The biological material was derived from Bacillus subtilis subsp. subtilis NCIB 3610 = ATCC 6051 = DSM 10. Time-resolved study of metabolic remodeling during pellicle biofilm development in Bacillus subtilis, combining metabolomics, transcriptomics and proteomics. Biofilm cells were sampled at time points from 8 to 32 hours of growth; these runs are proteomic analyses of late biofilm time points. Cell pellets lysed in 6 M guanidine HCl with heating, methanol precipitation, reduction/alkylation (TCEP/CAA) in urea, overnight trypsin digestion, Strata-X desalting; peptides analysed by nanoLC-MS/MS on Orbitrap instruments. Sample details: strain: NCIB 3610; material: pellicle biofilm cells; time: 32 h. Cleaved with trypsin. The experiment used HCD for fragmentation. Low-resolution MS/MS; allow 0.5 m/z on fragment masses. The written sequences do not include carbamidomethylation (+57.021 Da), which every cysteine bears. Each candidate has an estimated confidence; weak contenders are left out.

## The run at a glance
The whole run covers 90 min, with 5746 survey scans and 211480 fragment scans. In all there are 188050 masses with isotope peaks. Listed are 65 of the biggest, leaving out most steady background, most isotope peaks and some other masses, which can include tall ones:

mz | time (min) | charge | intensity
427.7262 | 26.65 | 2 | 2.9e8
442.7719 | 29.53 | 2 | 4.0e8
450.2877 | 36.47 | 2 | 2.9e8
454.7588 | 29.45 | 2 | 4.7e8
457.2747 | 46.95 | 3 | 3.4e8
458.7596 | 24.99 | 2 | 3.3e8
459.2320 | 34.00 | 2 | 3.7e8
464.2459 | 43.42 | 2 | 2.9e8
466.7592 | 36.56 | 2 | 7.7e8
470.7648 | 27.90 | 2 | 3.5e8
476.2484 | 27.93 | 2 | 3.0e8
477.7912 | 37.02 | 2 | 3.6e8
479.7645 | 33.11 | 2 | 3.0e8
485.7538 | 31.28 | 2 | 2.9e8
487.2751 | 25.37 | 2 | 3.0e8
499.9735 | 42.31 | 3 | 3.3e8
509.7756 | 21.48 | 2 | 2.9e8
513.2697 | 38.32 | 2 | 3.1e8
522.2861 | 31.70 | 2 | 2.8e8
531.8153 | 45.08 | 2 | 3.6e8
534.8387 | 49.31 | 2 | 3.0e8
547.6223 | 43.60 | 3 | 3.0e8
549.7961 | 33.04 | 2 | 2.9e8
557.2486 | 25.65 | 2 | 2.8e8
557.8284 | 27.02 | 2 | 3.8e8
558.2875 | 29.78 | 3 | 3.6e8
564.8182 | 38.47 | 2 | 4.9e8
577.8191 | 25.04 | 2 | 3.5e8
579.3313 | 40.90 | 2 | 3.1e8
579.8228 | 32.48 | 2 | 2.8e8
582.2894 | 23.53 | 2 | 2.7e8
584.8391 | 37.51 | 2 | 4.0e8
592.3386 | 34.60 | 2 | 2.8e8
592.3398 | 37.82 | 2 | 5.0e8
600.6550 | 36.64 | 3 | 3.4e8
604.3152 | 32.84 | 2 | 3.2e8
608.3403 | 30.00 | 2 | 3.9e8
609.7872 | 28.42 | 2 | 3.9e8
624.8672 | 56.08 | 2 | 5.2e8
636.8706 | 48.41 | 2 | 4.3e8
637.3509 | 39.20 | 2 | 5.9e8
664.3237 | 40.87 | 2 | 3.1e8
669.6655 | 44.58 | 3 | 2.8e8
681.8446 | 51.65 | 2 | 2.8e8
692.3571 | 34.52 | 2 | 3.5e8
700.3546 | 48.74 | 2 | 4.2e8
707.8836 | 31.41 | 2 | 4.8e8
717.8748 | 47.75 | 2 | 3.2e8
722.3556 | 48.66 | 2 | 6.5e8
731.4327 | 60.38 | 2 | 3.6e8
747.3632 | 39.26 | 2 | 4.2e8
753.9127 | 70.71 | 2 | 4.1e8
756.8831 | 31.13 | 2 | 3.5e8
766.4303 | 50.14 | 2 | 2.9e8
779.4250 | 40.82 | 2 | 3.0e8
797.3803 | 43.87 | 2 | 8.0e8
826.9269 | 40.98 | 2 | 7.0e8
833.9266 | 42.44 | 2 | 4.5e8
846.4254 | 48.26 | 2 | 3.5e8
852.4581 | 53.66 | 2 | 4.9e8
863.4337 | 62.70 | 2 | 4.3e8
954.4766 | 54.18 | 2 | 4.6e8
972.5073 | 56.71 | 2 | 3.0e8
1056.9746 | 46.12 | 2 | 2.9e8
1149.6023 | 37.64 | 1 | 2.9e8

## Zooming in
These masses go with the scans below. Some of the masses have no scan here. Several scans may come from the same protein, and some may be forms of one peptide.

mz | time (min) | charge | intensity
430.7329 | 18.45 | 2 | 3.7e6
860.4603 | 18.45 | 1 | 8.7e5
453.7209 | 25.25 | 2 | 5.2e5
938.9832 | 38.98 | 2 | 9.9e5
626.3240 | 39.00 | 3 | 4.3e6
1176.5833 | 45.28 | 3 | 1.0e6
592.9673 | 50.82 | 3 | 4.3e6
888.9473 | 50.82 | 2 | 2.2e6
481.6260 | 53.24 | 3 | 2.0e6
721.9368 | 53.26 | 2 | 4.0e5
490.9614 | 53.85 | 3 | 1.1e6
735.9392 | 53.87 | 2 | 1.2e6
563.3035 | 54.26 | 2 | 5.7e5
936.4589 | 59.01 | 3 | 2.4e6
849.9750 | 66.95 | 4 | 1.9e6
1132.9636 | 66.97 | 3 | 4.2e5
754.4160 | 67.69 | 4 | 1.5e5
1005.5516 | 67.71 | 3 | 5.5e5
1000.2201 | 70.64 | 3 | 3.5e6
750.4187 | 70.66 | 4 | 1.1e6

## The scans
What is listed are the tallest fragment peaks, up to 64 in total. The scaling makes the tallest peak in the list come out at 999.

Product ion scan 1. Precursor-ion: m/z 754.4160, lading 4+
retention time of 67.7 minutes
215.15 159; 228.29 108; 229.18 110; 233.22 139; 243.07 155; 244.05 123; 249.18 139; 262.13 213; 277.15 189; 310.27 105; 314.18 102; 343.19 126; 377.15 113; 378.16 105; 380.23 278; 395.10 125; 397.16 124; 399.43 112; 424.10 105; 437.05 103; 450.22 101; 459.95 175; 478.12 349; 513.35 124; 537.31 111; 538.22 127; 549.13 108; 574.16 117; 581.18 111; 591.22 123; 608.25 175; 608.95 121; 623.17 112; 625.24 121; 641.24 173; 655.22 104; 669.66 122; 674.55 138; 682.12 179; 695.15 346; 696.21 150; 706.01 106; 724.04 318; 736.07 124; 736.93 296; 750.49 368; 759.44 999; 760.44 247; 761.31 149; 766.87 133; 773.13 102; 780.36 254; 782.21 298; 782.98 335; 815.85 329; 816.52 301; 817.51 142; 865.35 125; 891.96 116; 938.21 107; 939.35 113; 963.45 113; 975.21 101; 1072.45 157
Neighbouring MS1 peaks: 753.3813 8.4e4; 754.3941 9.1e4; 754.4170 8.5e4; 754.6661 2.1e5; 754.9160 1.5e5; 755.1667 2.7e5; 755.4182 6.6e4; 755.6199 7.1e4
Peak annotations:
ion	m/z
y7	759.44
b17²⁺	815.85
b15²⁺	724.04
b16²⁺	780.36
y7 13C	760.44
y2-NH3	215.15
b22²⁺	1072.45
y5	549.13
b3	310.27
y4	450.22
Best candidate: VPLIAVGSIHSADDALAVIENGIPLVAM[+15.9949]GR
Certainty: fairly confident
Source protein: Probable NADH-dependent flavin oxidoreductase YqiG (yqiG, P54524)

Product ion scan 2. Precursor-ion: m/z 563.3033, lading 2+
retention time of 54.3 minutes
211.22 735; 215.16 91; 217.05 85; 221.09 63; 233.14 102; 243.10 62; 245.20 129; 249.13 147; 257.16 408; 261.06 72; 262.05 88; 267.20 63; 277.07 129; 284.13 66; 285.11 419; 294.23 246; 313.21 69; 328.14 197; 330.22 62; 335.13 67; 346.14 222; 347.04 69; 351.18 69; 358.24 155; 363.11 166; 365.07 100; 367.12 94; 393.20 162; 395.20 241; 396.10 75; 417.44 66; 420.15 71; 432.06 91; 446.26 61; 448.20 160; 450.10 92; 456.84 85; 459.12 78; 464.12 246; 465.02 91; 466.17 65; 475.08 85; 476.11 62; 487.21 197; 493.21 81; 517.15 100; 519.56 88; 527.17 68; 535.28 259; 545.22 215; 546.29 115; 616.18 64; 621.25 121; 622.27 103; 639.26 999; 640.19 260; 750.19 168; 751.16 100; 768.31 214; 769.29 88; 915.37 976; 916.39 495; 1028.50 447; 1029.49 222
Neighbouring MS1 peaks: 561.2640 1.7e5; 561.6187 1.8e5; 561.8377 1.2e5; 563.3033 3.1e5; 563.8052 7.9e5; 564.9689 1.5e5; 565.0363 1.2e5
Peak annotations:
ion	m/z
y5	639.26
y7	915.37
b2	211.22
y7 13C	916.39
y8	1028.50
y5 13C	640.19
y2	294.23
y3	395.20
y8 13C	1029.49
y6	768.31
b4	487.21
b3	358.24
y2-NH3	277.07
y5-H2O	621.25
y6 13C	769.29
a4	459.12
y3 13C	396.10
a3	330.22
Best candidate: PLFEPFTFK
Certainty: confident
Source protein: Probable NADH-dependent flavin oxidoreductase YqiG (yqiG, P54524)

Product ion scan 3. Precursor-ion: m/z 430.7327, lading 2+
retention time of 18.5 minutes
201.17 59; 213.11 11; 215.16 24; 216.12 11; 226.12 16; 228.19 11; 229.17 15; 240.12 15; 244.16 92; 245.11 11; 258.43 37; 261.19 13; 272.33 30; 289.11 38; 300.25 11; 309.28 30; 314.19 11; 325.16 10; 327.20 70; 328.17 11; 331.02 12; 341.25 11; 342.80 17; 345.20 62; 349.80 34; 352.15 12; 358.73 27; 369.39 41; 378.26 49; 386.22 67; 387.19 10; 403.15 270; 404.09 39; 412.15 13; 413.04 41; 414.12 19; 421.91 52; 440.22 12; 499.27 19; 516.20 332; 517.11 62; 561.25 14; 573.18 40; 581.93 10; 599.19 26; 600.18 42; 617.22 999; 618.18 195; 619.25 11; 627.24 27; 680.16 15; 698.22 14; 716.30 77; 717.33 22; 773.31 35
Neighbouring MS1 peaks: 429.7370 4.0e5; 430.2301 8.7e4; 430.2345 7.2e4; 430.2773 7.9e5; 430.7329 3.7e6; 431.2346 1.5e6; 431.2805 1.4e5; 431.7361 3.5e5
Peak annotations:
ion	m/z
y5	617.22
y4	516.20
y3	403.15
y5 13C	618.18
b3	244.16
y6	716.30
b4-H2O	327.20
y3-NH3	386.22
y4 13C	517.11
b4	345.20
y5-NH3	600.18
y3 13C	404.09
y2	289.11
y7	773.31
y5²⁺	309.28
y6²⁺	358.73
y5-H2O	599.19
y6 13C	717.33
y3-NH3 13C	387.19
Best candidate: SGVTINNR
Certainty: confident
Source protein: Probable NADH-dependent flavin oxidoreductase YqiG (yqiG, P54524)

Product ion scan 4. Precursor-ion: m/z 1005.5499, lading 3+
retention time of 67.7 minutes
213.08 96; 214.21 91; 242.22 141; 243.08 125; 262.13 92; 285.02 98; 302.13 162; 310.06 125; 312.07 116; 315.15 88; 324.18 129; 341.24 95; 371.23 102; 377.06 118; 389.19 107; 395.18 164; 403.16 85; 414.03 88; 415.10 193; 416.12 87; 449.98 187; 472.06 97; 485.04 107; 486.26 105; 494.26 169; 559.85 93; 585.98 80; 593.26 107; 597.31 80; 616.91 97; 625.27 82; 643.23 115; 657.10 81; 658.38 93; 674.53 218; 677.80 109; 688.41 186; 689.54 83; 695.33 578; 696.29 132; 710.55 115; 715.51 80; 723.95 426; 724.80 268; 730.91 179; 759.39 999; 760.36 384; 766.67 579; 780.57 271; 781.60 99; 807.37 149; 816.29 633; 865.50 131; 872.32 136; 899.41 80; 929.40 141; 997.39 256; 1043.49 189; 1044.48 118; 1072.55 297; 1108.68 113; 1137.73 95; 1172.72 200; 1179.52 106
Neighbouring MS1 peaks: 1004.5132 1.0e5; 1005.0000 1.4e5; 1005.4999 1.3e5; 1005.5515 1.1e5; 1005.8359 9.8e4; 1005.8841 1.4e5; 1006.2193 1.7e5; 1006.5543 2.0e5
The same neutral mass as scan 1, in a different charge state and at about the same time. Shared peaks include that scan's b3, b15²⁺, b16²⁺, b17²⁺, y4 and y7.
Peak annotations:
ion	m/z
y7	759.39
b17²⁺	816.29
b15²⁺	723.95
y7 13C	760.36
b16²⁺	780.57
y11	1172.72
y10	1043.49
y4	449.98
b14²⁺	688.41
b5 or b10²⁺	494.26
y9	929.40
y8	872.32
b18²⁺	865.50
b3	310.06
y10 13C	1044.48
b6	593.26
Best candidate: VPLIAVGSIHSADDALAVIENGIPLVAM[+15.9949]GR
Certainty: fairly confident
Source protein: Probable NADH-dependent flavin oxidoreductase YqiG (yqiG, P54524)

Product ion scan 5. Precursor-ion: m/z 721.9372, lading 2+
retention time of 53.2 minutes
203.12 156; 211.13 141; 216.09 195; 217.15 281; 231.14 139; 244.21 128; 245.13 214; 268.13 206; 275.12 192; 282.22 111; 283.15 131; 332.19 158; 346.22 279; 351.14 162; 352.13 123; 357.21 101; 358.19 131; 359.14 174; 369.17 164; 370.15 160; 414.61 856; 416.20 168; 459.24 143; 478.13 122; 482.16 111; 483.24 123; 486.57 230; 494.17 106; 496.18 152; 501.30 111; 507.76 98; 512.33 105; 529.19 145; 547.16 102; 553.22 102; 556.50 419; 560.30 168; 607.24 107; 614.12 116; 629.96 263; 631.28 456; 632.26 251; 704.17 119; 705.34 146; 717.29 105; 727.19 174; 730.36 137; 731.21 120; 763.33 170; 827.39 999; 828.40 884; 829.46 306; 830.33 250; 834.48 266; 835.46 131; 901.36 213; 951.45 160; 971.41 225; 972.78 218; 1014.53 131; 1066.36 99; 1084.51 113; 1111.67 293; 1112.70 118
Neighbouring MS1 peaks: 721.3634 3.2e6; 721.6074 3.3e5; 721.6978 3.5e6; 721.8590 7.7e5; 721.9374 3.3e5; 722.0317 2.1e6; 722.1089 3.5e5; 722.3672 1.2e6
Peak annotations:
ion	m/z
y10²⁺	556.50
y10	1111.67
y11²⁺	629.96
y8	901.36
y2	275.12
y6²⁺	359.14
b3	332.19
y9	1014.53
y10 13C	1112.70
y6	717.29
y9²⁺	507.76
Best candidate: LAFPLAIVDEVKK
Certainty: confident
Source protein: Probable NADH-dependent flavin oxidoreductase YqiG (yqiG, P54524)

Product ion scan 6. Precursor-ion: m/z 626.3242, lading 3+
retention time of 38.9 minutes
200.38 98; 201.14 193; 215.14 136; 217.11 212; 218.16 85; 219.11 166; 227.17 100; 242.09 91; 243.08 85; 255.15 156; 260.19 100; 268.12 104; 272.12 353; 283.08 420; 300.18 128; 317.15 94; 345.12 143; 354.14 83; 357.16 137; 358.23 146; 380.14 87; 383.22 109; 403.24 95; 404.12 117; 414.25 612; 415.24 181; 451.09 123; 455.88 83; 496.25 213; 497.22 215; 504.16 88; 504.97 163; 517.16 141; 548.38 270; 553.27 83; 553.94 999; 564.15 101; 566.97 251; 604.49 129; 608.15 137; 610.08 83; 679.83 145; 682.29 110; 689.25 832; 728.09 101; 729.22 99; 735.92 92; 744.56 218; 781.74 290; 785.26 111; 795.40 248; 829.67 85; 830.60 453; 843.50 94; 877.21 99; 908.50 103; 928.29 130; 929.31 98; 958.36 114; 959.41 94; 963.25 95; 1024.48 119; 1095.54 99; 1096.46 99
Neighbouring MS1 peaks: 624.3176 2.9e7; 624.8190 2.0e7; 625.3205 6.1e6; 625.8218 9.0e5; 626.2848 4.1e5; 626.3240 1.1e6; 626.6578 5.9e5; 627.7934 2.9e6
Peak annotations:
ion	m/z
y16³⁺	553.94
y13²⁺	689.25
y4	414.25
y15²⁺	781.74
y10²⁺	548.38
b2-H2O	201.14
y4 13C	415.24
b2	219.11
y9	958.36
y2	260.19
y10	1095.54
y8	843.50
y3	317.15
Best candidate: AFPGQPAIHDDSNIPGLK
Certainty: confident
Source protein: Probable NADH-dependent flavin oxidoreductase YqiG (yqiG, P54524)

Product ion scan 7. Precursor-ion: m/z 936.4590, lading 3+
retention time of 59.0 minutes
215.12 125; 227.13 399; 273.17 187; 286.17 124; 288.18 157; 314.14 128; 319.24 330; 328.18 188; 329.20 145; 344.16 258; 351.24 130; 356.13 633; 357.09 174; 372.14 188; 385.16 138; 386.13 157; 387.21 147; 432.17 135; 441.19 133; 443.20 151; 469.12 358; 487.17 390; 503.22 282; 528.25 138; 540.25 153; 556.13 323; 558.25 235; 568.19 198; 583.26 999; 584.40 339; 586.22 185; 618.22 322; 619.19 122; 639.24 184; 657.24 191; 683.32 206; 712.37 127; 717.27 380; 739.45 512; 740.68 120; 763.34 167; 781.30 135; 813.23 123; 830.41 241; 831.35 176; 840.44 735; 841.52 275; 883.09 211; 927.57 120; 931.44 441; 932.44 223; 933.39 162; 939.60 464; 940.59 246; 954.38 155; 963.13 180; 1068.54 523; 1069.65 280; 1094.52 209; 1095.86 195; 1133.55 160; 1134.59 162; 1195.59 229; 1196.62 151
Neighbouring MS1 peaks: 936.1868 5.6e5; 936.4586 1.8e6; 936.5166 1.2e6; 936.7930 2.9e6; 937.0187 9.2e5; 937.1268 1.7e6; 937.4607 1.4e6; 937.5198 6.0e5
Peak annotations:
ion	m/z
y9	931.44
y7	717.27
y3	319.24
b5	556.13
y6	618.22
y5	503.22
y8	830.41
y11	1195.59
y9 13C	932.44
y10	1094.52
y18²⁺	963.13
y11 13C	1196.62
a5	528.25
y4	432.17
y6 13C	619.19
Best candidate: LSPEEPETPGLTMTETYTLVDALGDK
Certainty: fairly confident
Source protein: Probable NADH-dependent flavin oxidoreductase YqiG (yqiG, P54524)

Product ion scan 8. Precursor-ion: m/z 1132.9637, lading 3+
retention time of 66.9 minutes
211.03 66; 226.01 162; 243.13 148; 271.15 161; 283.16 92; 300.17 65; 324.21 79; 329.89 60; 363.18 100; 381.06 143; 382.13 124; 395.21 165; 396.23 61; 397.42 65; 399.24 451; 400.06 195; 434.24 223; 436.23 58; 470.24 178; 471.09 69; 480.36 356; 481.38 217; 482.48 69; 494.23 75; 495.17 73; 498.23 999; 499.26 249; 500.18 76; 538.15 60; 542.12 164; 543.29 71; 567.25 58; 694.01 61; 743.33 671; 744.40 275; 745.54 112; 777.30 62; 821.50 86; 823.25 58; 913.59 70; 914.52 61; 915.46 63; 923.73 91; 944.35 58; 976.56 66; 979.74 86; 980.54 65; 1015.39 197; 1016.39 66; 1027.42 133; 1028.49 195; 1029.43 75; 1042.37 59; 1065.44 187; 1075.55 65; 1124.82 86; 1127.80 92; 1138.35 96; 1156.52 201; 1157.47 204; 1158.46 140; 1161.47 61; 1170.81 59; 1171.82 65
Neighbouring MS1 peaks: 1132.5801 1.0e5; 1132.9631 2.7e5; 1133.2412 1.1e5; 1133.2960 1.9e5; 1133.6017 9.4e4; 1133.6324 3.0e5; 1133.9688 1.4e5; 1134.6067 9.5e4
Peak annotations:
ion	m/z
b5	498.23
y7	743.33
b4	399.24
b5-H2O	480.36
y7 13C	744.40
b5 13C	499.26
y4	434.24
y11	1156.52
b21²⁺	1015.39
a5	470.24
b3	271.15
a3	243.13
b4-H2O	381.06
y10	1027.42
y3	363.18
b8	821.50
b20²⁺	979.74
y9	913.59
a6	567.25
Best candidate: VGNKVPLIAVGSIHSADDALAVIENGIPLVAMGR
Certainty: fairly confident
Source protein: Probable NADH-dependent flavin oxidoreductase YqiG (yqiG, P54524)

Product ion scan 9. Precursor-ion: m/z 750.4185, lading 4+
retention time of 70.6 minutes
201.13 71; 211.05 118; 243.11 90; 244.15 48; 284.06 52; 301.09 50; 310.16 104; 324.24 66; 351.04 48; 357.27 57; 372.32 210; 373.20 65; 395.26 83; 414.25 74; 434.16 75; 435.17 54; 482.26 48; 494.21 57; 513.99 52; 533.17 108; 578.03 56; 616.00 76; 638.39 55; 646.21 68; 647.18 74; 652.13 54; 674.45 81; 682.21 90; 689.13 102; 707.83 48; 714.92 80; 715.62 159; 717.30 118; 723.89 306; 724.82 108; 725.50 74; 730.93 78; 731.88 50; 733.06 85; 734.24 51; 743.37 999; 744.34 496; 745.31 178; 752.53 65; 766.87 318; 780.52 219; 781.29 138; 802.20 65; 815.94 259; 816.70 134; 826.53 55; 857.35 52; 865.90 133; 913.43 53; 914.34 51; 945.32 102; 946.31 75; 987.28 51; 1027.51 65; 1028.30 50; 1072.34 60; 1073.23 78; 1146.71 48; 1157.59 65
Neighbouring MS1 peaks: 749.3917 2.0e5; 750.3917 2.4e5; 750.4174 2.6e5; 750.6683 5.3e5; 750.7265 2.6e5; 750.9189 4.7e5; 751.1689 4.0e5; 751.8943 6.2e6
Compared with scan 4, this peptide measures about 15.98 Da lighter. The peaks in common include scan 4's b3, b15²⁺, b16²⁺, b17²⁺ and b18²⁺. Moved by the same mass: that scan's y4 to 434.16, y7 to 743.37, y9 to 913.43, y10 to 1027.51.
Peak annotations:
ion	m/z
y7	743.37
y7 13C	744.34
b15²⁺	723.89
b17²⁺	815.94
b16²⁺	780.52
y7²⁺	372.32
b18²⁺	865.90
y21³⁺	717.30
y5	533.17
b3	310.16
a4	395.26
y4	434.16
y6	646.21
y10	1027.51
y9	913.43
Best candidate: VPLIAVGSIHSADDALAVIENGIPLVAMGR
Certainty: confident
Source protein: Probable NADH-dependent flavin oxidoreductase YqiG (yqiG, P54524)

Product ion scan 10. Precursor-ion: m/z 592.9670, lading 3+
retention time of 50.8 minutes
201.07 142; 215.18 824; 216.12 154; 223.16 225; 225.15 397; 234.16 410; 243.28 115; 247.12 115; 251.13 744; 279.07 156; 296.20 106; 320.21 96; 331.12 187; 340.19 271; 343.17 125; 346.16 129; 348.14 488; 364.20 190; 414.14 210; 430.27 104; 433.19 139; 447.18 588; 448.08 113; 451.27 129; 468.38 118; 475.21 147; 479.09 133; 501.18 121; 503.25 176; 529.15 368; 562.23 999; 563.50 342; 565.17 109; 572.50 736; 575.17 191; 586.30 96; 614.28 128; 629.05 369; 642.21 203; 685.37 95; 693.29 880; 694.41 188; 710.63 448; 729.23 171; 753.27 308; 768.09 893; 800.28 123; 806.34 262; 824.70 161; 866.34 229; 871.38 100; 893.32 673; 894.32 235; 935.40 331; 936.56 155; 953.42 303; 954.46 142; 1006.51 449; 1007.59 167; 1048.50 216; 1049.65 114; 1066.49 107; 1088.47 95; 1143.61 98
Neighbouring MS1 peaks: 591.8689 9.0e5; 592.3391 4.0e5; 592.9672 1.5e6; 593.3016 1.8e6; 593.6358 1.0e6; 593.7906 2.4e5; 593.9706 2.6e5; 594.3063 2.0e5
Peak annotations:
ion	m/z
y5	562.23
y13²⁺	768.09
y6	693.29
a2	215.18
y10²⁺	572.50
y8	893.32
y4	447.18
y3	348.14
y9	1006.51
y12²⁺	710.63
y2	234.16
y11²⁺	629.05
b6-H2O	753.27
b8-H2O	953.42
b3-H2O	340.19
y7	806.34
y8 13C	894.32
y6 13C	694.41
y3-NH3	331.12
y9 13C	1007.59
y14²⁺	824.70
b8-H2O 13C	954.46
y4 13C	448.08
b9-H2O	1066.49
y10	1143.61
Best candidate: ELDYLHISLMDVNSK
Certainty: confident
Source protein: Probable NADH-dependent flavin oxidoreductase YqiG (yqiG, P54524)

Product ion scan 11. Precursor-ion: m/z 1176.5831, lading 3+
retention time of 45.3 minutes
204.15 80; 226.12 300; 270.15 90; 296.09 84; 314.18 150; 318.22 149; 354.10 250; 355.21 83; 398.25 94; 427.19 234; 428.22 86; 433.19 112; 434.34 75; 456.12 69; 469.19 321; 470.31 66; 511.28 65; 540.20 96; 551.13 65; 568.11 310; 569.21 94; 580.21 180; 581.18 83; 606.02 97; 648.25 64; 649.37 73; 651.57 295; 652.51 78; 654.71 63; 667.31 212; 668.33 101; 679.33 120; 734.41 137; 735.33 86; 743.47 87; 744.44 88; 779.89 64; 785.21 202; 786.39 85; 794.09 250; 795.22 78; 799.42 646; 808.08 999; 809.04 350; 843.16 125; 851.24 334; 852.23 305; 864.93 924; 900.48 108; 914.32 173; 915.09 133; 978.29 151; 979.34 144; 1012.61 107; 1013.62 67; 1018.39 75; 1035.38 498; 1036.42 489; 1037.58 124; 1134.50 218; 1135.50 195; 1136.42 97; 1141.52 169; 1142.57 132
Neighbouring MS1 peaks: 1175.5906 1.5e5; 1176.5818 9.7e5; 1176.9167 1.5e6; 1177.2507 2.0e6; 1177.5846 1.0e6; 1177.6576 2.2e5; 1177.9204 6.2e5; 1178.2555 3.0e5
Peak annotations:
ion	m/z
b15²⁺	808.08
y10	1035.38
y16²⁺	851.24
y11²⁺	568.11
b12²⁺	651.57
y7	794.09
y11	1134.50
b7	785.21
y11 13C	1135.50
y5	580.21
b17²⁺	914.32
b11	1141.52
y9	978.29
y3	318.22
b11 13C	1142.57
y6	679.33
y4	433.19
b10	1012.61
b4	398.25
b3	270.15
b14²⁺	743.47
b7 13C	786.39
y5 13C	581.18
y2	204.15
y7 13C	795.22
y10-NH3	1018.39
b10 13C	1013.62
b5	511.28
b6	648.25
Best candidate: AVVQIHHGGIECPSELVPQQDVVGPSDVFDNGK
Certainty: confident
Source protein: Probable NADH-dependent flavin oxidoreductase YqiG (yqiG, P54524)

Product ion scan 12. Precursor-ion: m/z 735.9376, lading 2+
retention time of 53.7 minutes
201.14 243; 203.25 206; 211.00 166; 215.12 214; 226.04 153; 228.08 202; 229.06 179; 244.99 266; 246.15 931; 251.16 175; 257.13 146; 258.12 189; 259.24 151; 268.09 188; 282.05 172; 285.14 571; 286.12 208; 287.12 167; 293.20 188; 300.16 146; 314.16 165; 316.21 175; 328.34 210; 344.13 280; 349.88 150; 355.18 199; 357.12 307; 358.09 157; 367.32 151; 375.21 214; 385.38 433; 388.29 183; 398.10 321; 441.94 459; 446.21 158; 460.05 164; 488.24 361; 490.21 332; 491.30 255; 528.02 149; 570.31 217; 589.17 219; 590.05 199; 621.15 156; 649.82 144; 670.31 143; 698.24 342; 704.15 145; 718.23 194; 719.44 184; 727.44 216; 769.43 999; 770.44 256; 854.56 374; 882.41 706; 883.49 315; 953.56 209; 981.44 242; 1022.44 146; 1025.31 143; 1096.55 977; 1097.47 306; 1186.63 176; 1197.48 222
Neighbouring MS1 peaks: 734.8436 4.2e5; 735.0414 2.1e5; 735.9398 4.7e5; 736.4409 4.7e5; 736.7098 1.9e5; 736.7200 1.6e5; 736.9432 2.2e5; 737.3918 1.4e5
Peak annotations:
ion	m/z
b7	769.43
b10	1096.55
y2	246.15
b8	882.41
b8²⁺	441.94
b7²⁺	385.38
b4	488.24
b6	698.24
y4	490.21
b8 13C	883.49
b10 13C	1097.47
b7 13C	770.44
b9	981.44
y5	589.17
y3	375.21
y2-H2O	228.08
Best candidate: RLAFPLAIVDEVK
Certainty: confident
Source protein: Probable NADH-dependent flavin oxidoreductase YqiG (yqiG, P54524)

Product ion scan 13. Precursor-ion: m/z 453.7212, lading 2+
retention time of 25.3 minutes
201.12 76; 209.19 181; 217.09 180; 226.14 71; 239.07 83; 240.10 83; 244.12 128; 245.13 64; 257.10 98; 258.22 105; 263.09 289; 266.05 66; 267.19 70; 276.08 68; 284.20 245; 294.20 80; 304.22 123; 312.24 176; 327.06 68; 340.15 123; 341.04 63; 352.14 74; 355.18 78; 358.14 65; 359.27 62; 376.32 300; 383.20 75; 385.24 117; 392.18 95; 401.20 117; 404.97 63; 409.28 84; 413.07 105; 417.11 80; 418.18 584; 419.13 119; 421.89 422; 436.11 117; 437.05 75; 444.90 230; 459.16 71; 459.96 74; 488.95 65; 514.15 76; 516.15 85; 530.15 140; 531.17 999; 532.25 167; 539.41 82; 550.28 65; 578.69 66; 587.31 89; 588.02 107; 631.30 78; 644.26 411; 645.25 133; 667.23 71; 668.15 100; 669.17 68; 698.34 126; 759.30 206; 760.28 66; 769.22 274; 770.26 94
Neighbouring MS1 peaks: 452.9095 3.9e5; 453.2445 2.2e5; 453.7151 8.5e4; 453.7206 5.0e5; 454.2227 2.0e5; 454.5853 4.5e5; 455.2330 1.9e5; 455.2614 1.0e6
Peak annotations:
ion	m/z
y4	531.17
y3	418.18
y5	644.26
b3	376.32
b2	263.09
prec-H2O²⁺	444.90
y6	759.30
y4 13C	532.25
y5 13C	645.25
y2	304.22
y3 13C	419.13
y3-NH3	401.20
y4-NH3	514.15
y6 13C	760.28
b3-H2O	358.14
Best candidate: M[+15.9949]DLLNER
Certainty: confident
Source protein: Probable NADH-dependent flavin oxidoreductase YqiG (yqiG, P54524)

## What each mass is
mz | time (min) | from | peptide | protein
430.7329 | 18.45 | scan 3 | SGVTINNR | yqiG
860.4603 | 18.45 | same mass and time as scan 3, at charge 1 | SGVTINNR | yqiG
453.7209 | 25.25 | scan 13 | M[+15.9949]DLLNER | yqiG
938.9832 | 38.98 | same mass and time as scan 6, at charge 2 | AFPGQPAIHDDSNIPGLK | yqiG
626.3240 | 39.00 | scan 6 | AFPGQPAIHDDSNIPGLK | yqiG
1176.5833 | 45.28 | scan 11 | AVVQIHHGGIECPSELVPQQDVVGPSDVFDNGK | yqiG
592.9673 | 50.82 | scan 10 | ELDYLHISLMDVNSK | yqiG
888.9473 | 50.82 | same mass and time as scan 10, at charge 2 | ELDYLHISLMDVNSK | yqiG
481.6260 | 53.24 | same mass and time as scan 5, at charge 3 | LAFPLAIVDEVKK | yqiG
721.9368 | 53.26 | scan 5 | LAFPLAIVDEVKK | yqiG
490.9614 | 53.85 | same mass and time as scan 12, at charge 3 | RLAFPLAIVDEVK | yqiG
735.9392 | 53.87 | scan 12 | RLAFPLAIVDEVK | yqiG
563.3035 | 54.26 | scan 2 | PLFEPFTFK | yqiG
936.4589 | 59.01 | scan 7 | LSPEEPETPGLTMTETYTLVDALGDK | yqiG
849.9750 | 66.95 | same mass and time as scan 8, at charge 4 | VGNKVPLIAVGSIHSADDALAVIENGIPLVAMGR | yqiG
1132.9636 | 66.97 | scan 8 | VGNKVPLIAVGSIHSADDALAVIENGIPLVAMGR | yqiG
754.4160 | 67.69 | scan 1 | VPLIAVGSIHSADDALAVIENGIPLVAM[+15.9949]GR | yqiG
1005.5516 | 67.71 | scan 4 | VPLIAVGSIHSADDALAVIENGIPLVAM[+15.9949]GR | yqiG
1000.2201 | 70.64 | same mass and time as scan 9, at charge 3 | VPLIAVGSIHSADDALAVIENGIPLVAMGR | yqiG
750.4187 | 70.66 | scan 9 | VPLIAVGSIHSADDALAVIENGIPLVAMGR | yqiG

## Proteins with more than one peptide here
- Scans 1, 2, 3, 4, 5, 6, 7, 8, 9, 10, 11, 12 and 13: 11 peptides of Probable NADH-dependent flavin oxidoreductase YqiG (yqiG, P54524). These scans cover residues 7-23, 71-88, 101-133, 198-211, 227-267 and 279-319 of its 372 residues.